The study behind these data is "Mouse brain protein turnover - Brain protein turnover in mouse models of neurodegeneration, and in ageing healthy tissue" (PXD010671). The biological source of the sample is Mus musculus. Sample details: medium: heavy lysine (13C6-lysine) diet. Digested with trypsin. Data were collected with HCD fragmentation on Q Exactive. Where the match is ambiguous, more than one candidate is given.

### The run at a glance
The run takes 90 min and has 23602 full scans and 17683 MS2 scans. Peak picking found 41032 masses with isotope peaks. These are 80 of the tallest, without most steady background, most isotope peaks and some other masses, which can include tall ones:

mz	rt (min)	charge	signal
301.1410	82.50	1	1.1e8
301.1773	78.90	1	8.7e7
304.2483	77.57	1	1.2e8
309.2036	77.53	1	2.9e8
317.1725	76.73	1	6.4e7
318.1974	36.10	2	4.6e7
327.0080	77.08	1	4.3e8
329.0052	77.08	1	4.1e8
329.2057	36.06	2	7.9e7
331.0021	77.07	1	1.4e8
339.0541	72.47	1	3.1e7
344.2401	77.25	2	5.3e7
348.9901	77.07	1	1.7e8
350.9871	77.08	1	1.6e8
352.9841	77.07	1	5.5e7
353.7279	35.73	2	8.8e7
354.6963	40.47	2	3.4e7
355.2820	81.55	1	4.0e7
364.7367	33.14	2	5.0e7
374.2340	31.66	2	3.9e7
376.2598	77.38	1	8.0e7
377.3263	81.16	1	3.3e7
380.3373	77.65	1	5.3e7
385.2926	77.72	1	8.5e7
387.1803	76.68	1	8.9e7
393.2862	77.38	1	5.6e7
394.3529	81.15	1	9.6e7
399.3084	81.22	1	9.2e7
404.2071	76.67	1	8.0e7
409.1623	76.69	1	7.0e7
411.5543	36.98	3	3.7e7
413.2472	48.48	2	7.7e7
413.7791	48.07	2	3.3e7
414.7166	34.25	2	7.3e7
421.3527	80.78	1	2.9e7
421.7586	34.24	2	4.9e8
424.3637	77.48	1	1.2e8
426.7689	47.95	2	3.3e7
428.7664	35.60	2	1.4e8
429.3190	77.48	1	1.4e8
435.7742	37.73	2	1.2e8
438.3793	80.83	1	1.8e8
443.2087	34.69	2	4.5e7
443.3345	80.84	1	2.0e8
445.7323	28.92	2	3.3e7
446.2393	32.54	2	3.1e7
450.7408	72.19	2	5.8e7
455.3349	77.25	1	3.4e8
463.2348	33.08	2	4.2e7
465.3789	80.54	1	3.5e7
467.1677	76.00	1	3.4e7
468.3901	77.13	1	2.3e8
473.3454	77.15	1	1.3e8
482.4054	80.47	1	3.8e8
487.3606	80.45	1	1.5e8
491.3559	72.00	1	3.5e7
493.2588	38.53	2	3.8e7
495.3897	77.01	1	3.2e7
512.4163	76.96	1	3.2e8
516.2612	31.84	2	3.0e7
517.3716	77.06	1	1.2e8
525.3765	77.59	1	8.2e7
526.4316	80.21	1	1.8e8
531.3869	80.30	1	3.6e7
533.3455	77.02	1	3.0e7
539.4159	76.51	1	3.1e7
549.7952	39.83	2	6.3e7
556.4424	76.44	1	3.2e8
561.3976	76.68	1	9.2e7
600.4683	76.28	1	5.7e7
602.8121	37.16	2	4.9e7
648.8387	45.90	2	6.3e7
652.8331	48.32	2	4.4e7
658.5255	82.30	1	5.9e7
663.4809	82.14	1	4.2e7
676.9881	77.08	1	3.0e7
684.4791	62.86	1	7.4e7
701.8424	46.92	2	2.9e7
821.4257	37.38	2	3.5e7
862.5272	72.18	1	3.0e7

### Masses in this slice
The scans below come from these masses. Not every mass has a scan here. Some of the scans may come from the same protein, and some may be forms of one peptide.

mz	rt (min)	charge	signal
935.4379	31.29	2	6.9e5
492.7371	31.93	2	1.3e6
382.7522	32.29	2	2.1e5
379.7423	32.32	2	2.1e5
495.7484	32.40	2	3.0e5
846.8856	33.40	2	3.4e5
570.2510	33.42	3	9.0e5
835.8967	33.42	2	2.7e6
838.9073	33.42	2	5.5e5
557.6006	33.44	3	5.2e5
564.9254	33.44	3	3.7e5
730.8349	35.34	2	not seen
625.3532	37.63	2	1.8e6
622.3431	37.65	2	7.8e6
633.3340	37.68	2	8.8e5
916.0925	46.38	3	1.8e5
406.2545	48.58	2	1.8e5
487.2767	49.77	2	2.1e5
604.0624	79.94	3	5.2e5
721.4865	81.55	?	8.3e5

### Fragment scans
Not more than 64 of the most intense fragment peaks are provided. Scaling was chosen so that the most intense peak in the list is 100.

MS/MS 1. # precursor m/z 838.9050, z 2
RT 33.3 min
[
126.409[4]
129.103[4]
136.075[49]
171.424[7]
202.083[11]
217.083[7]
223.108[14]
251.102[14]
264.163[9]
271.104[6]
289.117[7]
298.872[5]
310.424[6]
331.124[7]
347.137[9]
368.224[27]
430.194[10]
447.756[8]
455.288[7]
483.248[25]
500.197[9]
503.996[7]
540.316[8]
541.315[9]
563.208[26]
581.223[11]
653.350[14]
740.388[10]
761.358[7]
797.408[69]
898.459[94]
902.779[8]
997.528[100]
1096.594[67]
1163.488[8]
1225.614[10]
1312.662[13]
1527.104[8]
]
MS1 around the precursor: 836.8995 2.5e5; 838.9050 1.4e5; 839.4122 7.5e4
Likeliest peptide: YSNSEVVTGSGLDSQK[Label:13C(6)] (0.99)
Protein: Cytoplasmic FMR1-interacting protein 2 (Cyfip2, Q5SQX6)
Annotated peaks: y3 at 368.224, y4 at 483.248, y6 at 653.350, y7 at 740.388, y8 at 797.408, y9 at 898.459, y10 at 997.528, y11 at 1096.594, y12 at 1225.614, y13 at 1312.662, b2 at 251.102, b5 at 581.223, y2-NH3 at 264.163, b3-H2O at 347.137, b5-H2O at 563.208, b7-H2O at 761.358, a2 at 223.108, int. SN at 202.083, int. SE at 217.083, int. SNS-H2O at 271.104, int. SNS at 289.117, int. NSE at 331.124, int. NSEV at 430.194, imm. Y at 136.075

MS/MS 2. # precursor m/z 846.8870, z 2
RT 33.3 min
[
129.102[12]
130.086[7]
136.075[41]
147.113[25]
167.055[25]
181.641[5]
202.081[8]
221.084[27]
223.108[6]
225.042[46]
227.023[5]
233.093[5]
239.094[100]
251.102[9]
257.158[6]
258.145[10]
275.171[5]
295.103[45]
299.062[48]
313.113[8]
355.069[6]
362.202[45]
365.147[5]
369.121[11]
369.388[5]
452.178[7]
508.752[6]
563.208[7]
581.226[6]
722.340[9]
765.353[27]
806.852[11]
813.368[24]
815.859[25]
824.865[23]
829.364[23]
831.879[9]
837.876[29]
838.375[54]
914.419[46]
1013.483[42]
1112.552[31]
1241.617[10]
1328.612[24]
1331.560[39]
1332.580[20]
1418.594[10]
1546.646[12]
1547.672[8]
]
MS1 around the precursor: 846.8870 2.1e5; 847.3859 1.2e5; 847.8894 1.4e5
Against scan 1, the neutral mass is about 15.96 Da heavier. The peaks in common include scan 1's b2 and b5. Shifted by that mass: scan 1's y8 to 813.368, y9 to 914.419, y10 to 1013.483, y11 to 1112.552, y13 to 1328.612.
Likeliest peptide: YSNSEVVTGSGLDSQK with a sodium ion in place of a proton (+21.982 Da) (unlocalised) (0.90)
Protein: Cytoplasmic FMR1-interacting protein 2 (Cyfip2, Q5SQX6)
Annotated peaks: y1 at 147.113, y2 at 275.171, y3 at 362.202, y8 at 813.368, y9 at 914.419, y10 at 1013.483, y11 at 1112.552, y12 at 1241.617, y13 at 1328.612, y15^2 at 765.353, b2 at 251.102, b3 at 365.147, b4 at 452.178, b5 at 581.226, b13 at 1331.560, b14 at 1418.594, b15 at 1546.646, y1-H2O at 129.102, y1-NH3 at 130.086, y2-H2O at 257.158, y2-NH3 at 258.145, b2-H2O at 233.093, b5-H2O at 563.208, a2 at 223.108, precursor-H2O^2 at 837.876, precursor-NH3^2 at 838.375, int. SN at 202.081, imm. Y at 136.075

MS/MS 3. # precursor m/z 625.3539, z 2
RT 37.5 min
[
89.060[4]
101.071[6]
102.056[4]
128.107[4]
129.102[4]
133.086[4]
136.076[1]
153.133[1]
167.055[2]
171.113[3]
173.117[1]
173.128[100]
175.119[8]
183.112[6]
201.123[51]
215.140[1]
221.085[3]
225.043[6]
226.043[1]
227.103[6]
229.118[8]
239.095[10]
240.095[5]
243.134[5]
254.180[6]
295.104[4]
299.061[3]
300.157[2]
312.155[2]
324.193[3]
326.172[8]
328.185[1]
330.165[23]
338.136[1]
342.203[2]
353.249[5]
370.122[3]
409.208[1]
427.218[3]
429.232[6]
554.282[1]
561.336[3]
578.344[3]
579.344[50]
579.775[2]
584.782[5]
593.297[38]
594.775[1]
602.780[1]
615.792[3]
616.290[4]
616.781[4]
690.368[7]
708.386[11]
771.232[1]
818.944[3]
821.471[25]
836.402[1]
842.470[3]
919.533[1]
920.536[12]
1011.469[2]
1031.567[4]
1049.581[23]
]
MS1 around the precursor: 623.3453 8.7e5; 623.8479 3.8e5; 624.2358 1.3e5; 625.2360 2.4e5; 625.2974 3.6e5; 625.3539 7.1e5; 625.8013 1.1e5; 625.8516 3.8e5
Likeliest peptide: TVEVLEPEVTK[Label:13C(6)] (0.99)
Protein: Cytoplasmic FMR1-interacting protein 2 (Cyfip2, Q5SQX6) (or a close relative)
Annotated peaks: y1 at 153.133, y2 at 254.180, y3 at 353.249, y5 at 579.344, y6 at 708.386, y7 at 821.471, y8 at 920.536, y9 at 1049.581, b2 at 201.123, b3 at 330.165, b4 at 429.232, y5-H2O at 561.336, y9-H2O at 1031.567, b2-H2O at 183.112, b3-H2O at 312.155, a2 at 173.128, int. LE-CO at 215.140, int. EP at 227.103, int. VE at 229.118, int. LE at 243.134, int. EVL-H2O at 324.193, int. PEV at 326.172, int. VEV at 328.185, int. EVL at 342.203, int. PEVT at 427.218, imm. E at 102.056

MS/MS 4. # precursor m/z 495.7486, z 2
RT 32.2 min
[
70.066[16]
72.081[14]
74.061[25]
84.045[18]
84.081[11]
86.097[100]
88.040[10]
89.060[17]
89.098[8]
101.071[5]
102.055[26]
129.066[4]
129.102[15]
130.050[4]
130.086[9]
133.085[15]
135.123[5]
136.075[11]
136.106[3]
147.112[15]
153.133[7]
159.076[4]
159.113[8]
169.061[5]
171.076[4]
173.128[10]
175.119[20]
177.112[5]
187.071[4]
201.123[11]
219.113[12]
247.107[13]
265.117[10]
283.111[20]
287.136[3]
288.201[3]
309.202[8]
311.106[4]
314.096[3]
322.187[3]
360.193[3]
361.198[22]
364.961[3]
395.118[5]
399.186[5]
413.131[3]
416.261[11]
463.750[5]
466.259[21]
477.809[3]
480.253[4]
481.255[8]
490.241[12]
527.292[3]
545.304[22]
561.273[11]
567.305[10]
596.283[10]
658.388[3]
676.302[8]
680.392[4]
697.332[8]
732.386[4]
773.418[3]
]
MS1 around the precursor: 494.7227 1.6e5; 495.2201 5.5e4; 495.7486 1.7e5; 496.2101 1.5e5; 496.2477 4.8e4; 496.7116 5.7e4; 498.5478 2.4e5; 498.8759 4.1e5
Likeliest peptide: M[Oxidation]YLTPSEK[Label:13C(6)] (0.60) / ESDIEQLR at M+1 (0.05)
More than one sequence is compatible with the scan.
Protein: Cytoplasmic FMR1-interacting protein 2 (Cyfip2, Q5SQX6) (or a close relative), if the peptide is right
Annotated peaks (top candidate): y1 at 153.133, y4 at 466.259, y5 at 567.305, y6 at 680.392, b2 at 311.106, y1-H2O at 135.123, y1-NH3 at 136.106, b2-CH4SO at 247.107, b3-CH4SO at 360.193, a2 at 283.111, precursor-CH4SO^2 at 463.750, imm. P at 70.066, imm. T at 74.061, imm. E-H2O at 84.045, imm. L/I at 86.097, imm. E at 102.055, imm. Y at 136.075

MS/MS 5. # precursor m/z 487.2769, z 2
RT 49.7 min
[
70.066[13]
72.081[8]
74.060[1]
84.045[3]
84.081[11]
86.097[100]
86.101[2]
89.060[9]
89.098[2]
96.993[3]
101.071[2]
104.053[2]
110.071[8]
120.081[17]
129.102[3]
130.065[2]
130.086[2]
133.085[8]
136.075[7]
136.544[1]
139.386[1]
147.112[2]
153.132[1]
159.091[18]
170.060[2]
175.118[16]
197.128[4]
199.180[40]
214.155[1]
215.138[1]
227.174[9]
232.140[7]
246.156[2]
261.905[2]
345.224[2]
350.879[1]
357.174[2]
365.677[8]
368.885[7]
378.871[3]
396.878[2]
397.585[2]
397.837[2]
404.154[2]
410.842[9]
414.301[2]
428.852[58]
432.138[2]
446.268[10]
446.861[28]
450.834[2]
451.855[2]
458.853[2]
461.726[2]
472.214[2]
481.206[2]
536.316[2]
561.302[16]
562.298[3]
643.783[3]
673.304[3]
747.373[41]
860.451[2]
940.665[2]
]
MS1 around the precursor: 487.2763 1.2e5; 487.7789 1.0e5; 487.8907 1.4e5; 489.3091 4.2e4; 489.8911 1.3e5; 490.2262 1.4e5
Likeliest peptide: LLWDTVAR (0.99)
Protein: Phospholipid-transporting ATPase ABCA3 (Abca3, Q8R420)
Annotated peaks: y1 at 175.118, y2 at 246.156, y3 at 345.224, y4 at 446.268, y5 at 561.302, y6 at 747.373, y7 at 860.451, b2 at 227.174, y6-NH3^2 at 365.677, a2 at 199.180, imm. V at 72.081, imm. T at 74.060, imm. L/I at 86.097, imm. W at 159.091

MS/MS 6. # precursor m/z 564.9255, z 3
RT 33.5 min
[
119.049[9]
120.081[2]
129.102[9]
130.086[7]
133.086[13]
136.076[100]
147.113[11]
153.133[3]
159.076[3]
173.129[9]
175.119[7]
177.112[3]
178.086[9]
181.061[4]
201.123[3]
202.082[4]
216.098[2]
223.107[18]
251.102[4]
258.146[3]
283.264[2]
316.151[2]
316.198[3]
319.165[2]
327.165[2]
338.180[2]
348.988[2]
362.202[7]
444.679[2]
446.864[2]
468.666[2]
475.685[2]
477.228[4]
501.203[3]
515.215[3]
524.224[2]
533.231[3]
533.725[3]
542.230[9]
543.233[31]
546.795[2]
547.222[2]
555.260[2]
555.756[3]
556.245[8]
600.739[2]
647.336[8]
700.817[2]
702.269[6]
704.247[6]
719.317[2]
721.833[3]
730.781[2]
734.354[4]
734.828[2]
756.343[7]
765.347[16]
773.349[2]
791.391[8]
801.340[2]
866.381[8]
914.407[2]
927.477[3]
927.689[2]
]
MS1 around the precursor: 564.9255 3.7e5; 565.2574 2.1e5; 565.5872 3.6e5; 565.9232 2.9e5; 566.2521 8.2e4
Same neutral mass as scan 2, at another charge and at about the same time. A modification may sit on another residue here, which would move the fragments between the two sites. Shared peaks include that scan's b2, y1, y3 and y15^2.
Likeliest peptide: YSNSEVVTGSGLDSQK + a sodium ion in place of a proton (+21.982 Da) (site open) (0.90)
Protein: Cytoplasmic FMR1-interacting protein 2 (Cyfip2, Q5SQX6)
Annotated peaks: y1 at 147.113, y3 at 362.202, y4 at 477.228, y6 at 647.336, y7 at 734.354, y8 at 791.391, y14^2 at 721.833, y15^2 at 765.347, b2 at 251.102, b6 at 702.269, b7 at 801.340, y1-H2O at 129.102, y1-NH3 at 130.086, y2-NH3 at 258.146, y15-H2O^2 at 756.343, a2 at 223.107, int. TG at 159.076, int. VT-CO at 173.129, int. VT at 201.123, int. SN at 202.082, int. SQ at 216.098, int. LDS at 316.151, imm. Y at 136.076

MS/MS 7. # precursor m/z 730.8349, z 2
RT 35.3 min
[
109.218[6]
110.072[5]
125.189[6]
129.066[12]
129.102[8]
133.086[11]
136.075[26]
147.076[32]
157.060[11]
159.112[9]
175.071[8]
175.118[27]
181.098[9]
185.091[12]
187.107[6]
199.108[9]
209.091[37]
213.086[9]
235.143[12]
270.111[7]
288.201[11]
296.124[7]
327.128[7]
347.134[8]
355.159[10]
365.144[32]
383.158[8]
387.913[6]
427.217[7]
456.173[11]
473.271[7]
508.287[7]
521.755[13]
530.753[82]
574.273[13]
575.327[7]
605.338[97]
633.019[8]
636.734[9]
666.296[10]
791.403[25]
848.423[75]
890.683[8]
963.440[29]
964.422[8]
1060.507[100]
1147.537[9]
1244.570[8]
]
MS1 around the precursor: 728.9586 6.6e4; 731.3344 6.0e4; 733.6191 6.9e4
Likeliest peptide: EPSSPDGGEPGYIR (0.99)
Protein: Phospholipid-transporting ATPase ABCA3 (Abca3, Q8R420)
Annotated peaks: y1 at 175.118, y2 at 288.201, y4 at 508.287, y5 at 605.338, y7 at 791.403, y8 at 848.423, y9 at 963.440, y10 at 1060.507, y10^2 at 530.753, y11 at 1147.537, y11^2 at 574.273, y10-H2O^2 at 521.755, b2-H2O at 209.091, b3-H2O at 296.124, b4-H2O at 383.158, a2 at 199.108, int. SS-CO at 147.076, int. SS-H2O at 157.060, int. SS at 175.071, int. PS at 185.091, int. PD at 213.086, int. PDGG at 327.128, int. PDGGE at 456.173, imm. Y at 136.075

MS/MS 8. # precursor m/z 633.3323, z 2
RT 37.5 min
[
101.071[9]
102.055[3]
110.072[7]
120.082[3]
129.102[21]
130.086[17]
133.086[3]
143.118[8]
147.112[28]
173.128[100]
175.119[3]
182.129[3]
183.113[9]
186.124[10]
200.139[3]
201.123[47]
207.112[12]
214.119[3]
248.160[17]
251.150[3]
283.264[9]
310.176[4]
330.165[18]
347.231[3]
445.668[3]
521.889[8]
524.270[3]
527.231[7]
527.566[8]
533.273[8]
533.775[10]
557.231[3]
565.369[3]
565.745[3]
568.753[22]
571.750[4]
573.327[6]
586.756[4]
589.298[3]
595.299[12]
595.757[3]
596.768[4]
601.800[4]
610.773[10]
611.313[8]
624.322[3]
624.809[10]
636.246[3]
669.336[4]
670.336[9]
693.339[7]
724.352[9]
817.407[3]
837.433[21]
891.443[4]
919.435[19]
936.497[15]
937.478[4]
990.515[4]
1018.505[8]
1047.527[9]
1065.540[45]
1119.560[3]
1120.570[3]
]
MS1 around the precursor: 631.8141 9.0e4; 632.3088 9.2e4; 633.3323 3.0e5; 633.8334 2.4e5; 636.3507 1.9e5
Compared with scan 3, this peptide measures about 15.96 Da heavier. Shared peaks include that scan's b2 and b3. Moved by the same mass: that scan's y6 to 724.352, y7 to 837.433, y8 to 936.497, y9 to 1065.540.
Likeliest peptide: TVEVLEPEVTK and a sodium ion in place of a proton (+21.982 Da), position not fixed by the fragments (0.90)
Protein: Cytoplasmic FMR1-interacting protein 2 (Cyfip2, Q5SQX6) (or a close relative)
Annotated peaks: y1 at 147.112, y2 at 248.160, y3 at 347.231, y5 at 573.327, y6 at 724.352, y7 at 837.433, y8 at 936.497, y9 at 1065.540, y9^2 at 533.273, b2 at 201.123, b3 at 330.165, b6 at 693.339, b8 at 919.435, b9 at 1018.505, b10 at 1119.560, y1-H2O at 129.102, y1-NH3 at 130.086, y9-H2O at 1047.527, y9-H2O^2 at 524.270, b2-H2O at 183.113, a2 at 173.128, a8 at 891.443, a9 at 990.515, precursor-H2O^2 at 624.322, imm. E at 102.055, y9^2+i at 533.775, b10+i at 1120.570

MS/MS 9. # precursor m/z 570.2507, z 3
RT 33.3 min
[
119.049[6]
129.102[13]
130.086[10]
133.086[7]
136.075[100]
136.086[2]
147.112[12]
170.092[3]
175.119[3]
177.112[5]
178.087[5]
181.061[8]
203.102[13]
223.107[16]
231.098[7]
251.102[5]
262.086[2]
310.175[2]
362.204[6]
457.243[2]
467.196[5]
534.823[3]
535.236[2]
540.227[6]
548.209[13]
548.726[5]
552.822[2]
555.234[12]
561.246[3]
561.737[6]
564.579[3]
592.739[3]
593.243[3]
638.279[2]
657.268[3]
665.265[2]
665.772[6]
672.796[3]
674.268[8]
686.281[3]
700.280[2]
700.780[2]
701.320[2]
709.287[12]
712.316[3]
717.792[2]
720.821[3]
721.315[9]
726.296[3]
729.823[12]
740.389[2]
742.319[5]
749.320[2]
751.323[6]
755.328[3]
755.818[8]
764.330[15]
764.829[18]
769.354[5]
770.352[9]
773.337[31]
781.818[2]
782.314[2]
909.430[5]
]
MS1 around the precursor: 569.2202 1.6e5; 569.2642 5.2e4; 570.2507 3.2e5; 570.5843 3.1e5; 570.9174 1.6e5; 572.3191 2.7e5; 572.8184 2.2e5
Likeliest peptide: no confident match

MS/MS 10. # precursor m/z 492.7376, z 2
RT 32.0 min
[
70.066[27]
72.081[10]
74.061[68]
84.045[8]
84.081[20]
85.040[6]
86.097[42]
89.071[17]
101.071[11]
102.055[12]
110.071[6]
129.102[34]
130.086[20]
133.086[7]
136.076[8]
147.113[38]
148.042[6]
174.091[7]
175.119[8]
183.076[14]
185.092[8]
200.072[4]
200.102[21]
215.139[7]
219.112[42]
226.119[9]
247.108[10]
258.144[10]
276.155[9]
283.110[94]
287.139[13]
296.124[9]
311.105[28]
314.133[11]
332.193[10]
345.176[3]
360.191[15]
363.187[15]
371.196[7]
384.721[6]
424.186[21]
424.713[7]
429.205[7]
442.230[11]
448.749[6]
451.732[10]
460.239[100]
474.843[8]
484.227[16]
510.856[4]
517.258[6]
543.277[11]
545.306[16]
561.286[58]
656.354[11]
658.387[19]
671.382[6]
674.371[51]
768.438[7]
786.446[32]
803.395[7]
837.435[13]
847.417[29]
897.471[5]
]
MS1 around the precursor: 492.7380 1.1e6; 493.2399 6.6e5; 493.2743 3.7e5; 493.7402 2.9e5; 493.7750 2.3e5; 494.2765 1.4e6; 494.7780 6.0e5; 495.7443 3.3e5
Likeliest peptide: M[Oxidation]YLTPSEK (0.99)
Protein: Cytoplasmic FMR1-interacting protein 2 (Cyfip2, Q5SQX6) (or a close relative)
Annotated peaks: y1 at 147.113, y2 at 276.155, y3 at 363.187, y4 at 460.239, y5 at 561.286, y6 at 674.371, y7 at 837.435, b2 at 311.105, b3 at 424.186, y1-H2O at 129.102, y1-NH3 at 130.086, y2-H2O at 258.144, y3-H2O at 345.176, y4-H2O at 442.230, y5-H2O at 543.277, y6-H2O at 656.354, b2-CH4SO at 247.108, b3-CH4SO at 360.191, a2 at 283.110, precursor-NH3^2 at 484.227, int. PS at 185.092, int. LT at 215.139, int. PSE-H2O at 296.124, int. PSE at 314.133, imm. P at 70.066, imm. T at 74.061, imm. E-H2O at 84.045, imm. K-NH3 at 84.081, imm. L/I at 86.097, imm. E at 102.055, imm. Y at 136.076

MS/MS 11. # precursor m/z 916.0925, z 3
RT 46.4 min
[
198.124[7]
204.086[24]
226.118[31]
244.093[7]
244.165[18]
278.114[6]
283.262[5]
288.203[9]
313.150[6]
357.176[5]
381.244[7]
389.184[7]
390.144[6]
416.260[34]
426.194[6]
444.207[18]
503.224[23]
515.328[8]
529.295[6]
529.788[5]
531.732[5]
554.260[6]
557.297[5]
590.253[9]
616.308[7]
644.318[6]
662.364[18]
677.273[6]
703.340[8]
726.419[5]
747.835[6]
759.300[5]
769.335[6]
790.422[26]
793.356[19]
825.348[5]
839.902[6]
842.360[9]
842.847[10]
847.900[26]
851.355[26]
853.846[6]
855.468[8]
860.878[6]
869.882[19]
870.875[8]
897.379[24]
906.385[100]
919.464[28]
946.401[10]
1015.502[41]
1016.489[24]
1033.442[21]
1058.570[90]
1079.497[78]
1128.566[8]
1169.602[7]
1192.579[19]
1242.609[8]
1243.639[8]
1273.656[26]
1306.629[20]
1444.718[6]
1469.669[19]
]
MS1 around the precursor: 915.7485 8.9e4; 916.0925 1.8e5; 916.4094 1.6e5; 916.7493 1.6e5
Likeliest peptide: WTC[Carbamidomethyl]TQSSISPQYNIC[Carbamidomethyl]EQM[Oxidation]VQIR at M+1 (0.99)
Protein: Cytoplasmic FMR1-interacting protein 2 (Cyfip2, Q5SQX6)
Annotated peaks: y2 at 288.203, y3 at 416.260, y4 at 515.328, y5 at 662.364, y6 at 790.422, y7 at 919.464, y8 at 1079.497, y9 at 1192.579, y10 at 1306.629, y13^2 at 847.900, b5 at 677.273, y6-CH4SO at 726.419, y7-CH4SO at 855.468, y8-CH4SO at 1015.502, y8-NH3^2 at 531.732, b8-H2O at 946.401, b9-H2O at 1033.442, int. SPQ at 313.150, int. PQY at 389.184, int. C[Carbamidomethyl]TQ at 390.144, int. PQYN at 503.224, int. PQYNI at 616.308

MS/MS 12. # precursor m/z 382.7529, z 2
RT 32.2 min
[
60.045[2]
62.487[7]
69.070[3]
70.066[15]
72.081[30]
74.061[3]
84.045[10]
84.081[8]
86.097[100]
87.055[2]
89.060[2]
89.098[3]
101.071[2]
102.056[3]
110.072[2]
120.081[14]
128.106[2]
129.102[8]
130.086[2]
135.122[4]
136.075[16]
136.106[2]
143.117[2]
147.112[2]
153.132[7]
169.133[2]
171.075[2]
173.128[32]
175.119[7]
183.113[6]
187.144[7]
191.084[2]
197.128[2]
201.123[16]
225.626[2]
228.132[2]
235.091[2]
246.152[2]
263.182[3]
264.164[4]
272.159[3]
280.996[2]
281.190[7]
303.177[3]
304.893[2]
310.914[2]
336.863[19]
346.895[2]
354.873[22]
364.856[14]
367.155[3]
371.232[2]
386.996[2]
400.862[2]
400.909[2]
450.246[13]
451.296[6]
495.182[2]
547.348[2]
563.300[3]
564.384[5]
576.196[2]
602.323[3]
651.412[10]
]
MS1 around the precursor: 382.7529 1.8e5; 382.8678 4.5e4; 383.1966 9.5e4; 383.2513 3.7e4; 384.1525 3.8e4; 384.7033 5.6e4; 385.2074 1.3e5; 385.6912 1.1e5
Likeliest peptide: ISLAVQK[Label:13C(6)] (0.99)
Protein: Phospholipid-transporting ATPase ABCA3 (Abca3, Q8R420)
Annotated peaks: y1 at 153.132, y2 at 281.190, y4 at 451.296, y5 at 564.384, y6 at 651.412, b2 at 201.123, y1-H2O at 135.122, y1-NH3 at 136.106, y2-H2O at 263.182, y2-NH3 at 264.164, y5-NH3 at 547.348, b2-H2O at 183.113, a2 at 173.128, int. VQ at 228.132, int. SLA at 272.159, imm. S at 60.045, imm. V at 72.081, imm. Q-NH3 at 84.045, imm. L/I at 86.097, imm. Q at 101.071

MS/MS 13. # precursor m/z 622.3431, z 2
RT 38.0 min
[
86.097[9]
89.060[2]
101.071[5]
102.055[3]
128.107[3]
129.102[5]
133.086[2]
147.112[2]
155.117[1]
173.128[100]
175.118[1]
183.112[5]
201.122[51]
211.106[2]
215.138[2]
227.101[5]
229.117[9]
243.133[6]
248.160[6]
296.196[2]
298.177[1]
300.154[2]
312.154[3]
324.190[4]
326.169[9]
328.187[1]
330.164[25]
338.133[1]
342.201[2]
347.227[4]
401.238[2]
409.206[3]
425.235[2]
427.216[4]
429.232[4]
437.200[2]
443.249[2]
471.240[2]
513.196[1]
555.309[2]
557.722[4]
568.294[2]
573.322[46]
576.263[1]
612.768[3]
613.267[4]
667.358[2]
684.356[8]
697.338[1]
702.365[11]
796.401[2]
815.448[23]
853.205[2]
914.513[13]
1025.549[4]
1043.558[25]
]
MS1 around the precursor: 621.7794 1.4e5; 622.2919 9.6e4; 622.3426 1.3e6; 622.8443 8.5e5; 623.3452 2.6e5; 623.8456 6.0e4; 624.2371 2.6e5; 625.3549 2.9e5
Compared with scan 3, the neutral mass is about 6.02 Da lighter. Recurring here: scan 3's b2, b3 and b4. Shifted by that mass: that scan's y1 to 147.112, y2 to 248.160, y3 to 347.227, y5 to 573.322, y6 to 702.365.
Likeliest peptide: TVEVLEPEVTK (0.99)
Protein: Cytoplasmic FMR1-interacting protein 2 (Cyfip2, Q5SQX6) (or a close relative)
Annotated peaks: y1 at 147.112, y2 at 248.160, y3 at 347.227, y5 at 573.322, y6 at 702.365, y7 at 815.448, y8 at 914.513, y9 at 1043.558, b2 at 201.122, b3 at 330.164, b4 at 429.232, y1-H2O at 129.102, y5-H2O at 555.309, y6-H2O at 684.356, y9-H2O at 1025.549, b2-H2O at 183.112, b3-H2O at 312.154, a2 at 173.128, a4 at 401.238, int. VE-H2O at 211.106, int. LE-CO at 215.138, int. EP at 227.101, int. VE at 229.117, int. LE at 243.133, int. EVL-H2O at 324.190, int. PEV at 326.169, int. VEV at 328.187, int. EVL at 342.201, int. PEVT at 427.216, int. EVLE at 471.240, imm. L/I at 86.097, imm. E at 102.055

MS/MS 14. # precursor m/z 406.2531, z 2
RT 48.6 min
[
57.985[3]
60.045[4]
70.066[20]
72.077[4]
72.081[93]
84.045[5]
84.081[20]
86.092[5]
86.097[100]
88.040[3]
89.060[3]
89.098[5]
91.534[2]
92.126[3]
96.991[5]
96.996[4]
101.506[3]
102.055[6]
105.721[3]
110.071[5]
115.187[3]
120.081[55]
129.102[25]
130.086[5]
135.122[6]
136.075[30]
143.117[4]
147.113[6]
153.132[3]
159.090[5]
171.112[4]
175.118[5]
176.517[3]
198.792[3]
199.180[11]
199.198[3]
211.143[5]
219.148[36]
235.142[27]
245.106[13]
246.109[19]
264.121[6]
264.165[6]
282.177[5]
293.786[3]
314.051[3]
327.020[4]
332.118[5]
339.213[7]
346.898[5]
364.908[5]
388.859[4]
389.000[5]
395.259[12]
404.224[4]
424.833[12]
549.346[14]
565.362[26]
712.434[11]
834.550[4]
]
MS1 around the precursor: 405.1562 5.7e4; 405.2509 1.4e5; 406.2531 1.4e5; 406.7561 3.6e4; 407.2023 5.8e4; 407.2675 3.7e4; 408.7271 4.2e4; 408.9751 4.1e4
Likeliest peptide: VFGILEK[Label:13C(6)] (0.75)
Protein: Phospholipid-transporting ATPase ABCA3 (Abca3, Q8R420), if the peptide is right
Annotated peaks: y1 at 153.132, y2 at 282.177, y3 at 395.259, y5 at 565.362, y6 at 712.434, y1-H2O at 135.122, y2-H2O at 264.165, a2 at 219.148, int. GI-CO at 143.117, int. GI at 171.112, imm. V at 72.081, imm. E-H2O at 84.045, imm. L/I at 86.097, imm. E at 102.055, imm. F at 120.081

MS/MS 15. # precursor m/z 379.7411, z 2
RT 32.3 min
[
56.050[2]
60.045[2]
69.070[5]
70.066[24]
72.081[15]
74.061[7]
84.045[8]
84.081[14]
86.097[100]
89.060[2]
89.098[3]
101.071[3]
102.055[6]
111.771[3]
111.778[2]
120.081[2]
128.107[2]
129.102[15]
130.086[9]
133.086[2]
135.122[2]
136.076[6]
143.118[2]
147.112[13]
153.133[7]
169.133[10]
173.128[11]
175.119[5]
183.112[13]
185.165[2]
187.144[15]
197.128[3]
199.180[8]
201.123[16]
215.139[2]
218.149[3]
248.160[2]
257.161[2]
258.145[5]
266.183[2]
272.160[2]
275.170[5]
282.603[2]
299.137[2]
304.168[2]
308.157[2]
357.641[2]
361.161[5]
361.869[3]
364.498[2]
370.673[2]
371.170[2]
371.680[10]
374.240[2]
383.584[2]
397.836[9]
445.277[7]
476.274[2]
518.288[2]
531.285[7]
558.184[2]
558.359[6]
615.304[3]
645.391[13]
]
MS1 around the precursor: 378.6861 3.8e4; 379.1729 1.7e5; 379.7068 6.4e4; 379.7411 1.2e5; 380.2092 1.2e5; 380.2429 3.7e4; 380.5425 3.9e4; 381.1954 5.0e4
Against scan 12, this peptide measures about 6.02 Da lighter. Recurring here: scan 12's b2. Moved by the same mass: scan 12's y1 to 147.112, y2 to 275.170, y4 to 445.277, y5 to 558.359, y6 to 645.391.
Likeliest peptide: ISLAVQK (0.99)
Protein: Phospholipid-transporting ATPase ABCA3 (Abca3, Q8R420)
Annotated peaks: y1 at 147.112, y2 at 275.170, y3 at 374.240, y4 at 445.277, y5 at 558.359, y6 at 645.391, b2 at 201.123, y1-H2O at 129.102, y1-NH3 at 130.086, y2-H2O at 257.161, y2-NH3 at 258.145, b2-H2O at 183.112, a2 at 173.128, int. SLA at 272.160, imm. S at 60.045, imm. V at 72.081, imm. Q-NH3 at 84.045, imm. K-NH3 at 84.081, imm. L/I at 86.097, imm. Q at 101.071

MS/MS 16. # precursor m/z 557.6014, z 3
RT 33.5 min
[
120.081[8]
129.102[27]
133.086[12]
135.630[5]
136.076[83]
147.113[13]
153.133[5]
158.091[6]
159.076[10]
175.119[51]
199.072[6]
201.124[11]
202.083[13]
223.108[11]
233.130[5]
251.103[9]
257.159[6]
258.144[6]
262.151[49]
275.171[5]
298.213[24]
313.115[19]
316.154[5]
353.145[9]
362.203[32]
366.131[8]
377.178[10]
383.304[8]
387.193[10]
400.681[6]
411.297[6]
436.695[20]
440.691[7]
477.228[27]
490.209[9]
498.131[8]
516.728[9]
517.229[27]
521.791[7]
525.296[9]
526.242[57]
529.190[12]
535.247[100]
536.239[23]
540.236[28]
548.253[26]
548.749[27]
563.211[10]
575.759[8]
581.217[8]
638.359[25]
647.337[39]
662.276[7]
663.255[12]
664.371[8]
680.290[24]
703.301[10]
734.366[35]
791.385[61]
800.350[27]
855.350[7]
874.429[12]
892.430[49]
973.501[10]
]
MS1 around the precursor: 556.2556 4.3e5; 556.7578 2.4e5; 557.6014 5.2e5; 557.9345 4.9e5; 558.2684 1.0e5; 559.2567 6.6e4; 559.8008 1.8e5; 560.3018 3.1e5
Relative to scan 1, this peptide measures about 6.01 Da lighter. The peaks in common include scan 1's b2 and b5. Shifted by that mass: scan 1's y3 to 362.203, y4 to 477.228, y6 to 647.337, y7 to 734.366, y8 to 791.385.
Likeliest peptide: YSNSEVVTGSGLDSQK (0.99)
Protein: Cytoplasmic FMR1-interacting protein 2 (Cyfip2, Q5SQX6)
Annotated peaks: y1 at 147.113, y2 at 275.171, y3 at 362.203, y4 at 477.228, y6 at 647.337, y7 at 734.366, y8 at 791.385, y9 at 892.430, b2 at 251.103, b5 at 581.217, b6 at 680.290, y1-H2O at 129.102, y2-H2O at 257.159, y2-NH3 at 258.144, y8-H2O^2 at 387.193, y9-H2O at 874.429, y10-H2O at 973.501, b5-H2O at 563.211, b6-H2O at 662.276, b6-NH3 at 663.255, a2 at 223.108, int. GSG at 202.083, imm. Y at 136.076

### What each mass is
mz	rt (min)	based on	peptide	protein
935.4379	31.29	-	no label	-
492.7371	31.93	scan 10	M[Oxidation]YLTPSEK	Cyfip2 (or a close relative)
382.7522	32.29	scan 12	ISLAVQK[Label:13C(6)]	Abca3
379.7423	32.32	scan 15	ISLAVQK	Abca3
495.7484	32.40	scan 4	M[Oxidation]YLTPSEK[Label:13C(6)] (uncertain)	Cyfip2 (or a close relative), if the peptide is right
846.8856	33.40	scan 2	YSNSEVVTGSGLDSQK with a sodium ion in place of a proton (+21.982 Da) (unlocalised)	Cyfip2
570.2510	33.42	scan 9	no label	-
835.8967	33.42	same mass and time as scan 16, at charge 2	YSNSEVVTGSGLDSQK	Cyfip2
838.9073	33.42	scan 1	YSNSEVVTGSGLDSQK[Label:13C(6)]	Cyfip2
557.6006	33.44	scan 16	YSNSEVVTGSGLDSQK	Cyfip2
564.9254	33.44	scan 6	YSNSEVVTGSGLDSQK plus a sodium ion in place of a proton (+21.982 Da), site not determined	Cyfip2
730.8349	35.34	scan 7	EPSSPDGGEPGYIR	Abca3
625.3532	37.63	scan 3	TVEVLEPEVTK[Label:13C(6)]	Cyfip2 (or a close relative)
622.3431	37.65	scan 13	TVEVLEPEVTK	Cyfip2 (or a close relative)
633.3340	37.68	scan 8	TVEVLEPEVTK + a sodium ion in place of a proton (+21.982 Da) (site open)	Cyfip2 (or a close relative)
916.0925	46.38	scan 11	WTC[Carbamidomethyl]TQSSISPQYNIC[Carbamidomethyl]EQM[Oxidation]VQIR at M+1	Cyfip2
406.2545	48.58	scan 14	VFGILEK[Label:13C(6)] (uncertain)	Abca3, if the peptide is right
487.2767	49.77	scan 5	LLWDTVAR	Abca3
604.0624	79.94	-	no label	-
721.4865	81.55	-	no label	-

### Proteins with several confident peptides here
- Scans 1, 2, 3, 6, 8, 10, 11, 13 and 16: 4 peptides of Cytoplasmic FMR1-interacting protein 2 (Cyfip2, Q5SQX6). These scans cover residues 111-121, 253-260, 332-353 and 366-381 of its 1253 residues. 2 of the peptides could also come from a close relative. Scan 4 may belong here too.
- Scans 5, 7, 12 and 15: 3 peptides of Phospholipid-transporting ATPase ABCA3 (Abca3, Q8R420). These scans cover residues 195-208, 1402-1408 and 1552-1559 of its 1704 residues. Scan 14 may belong here too.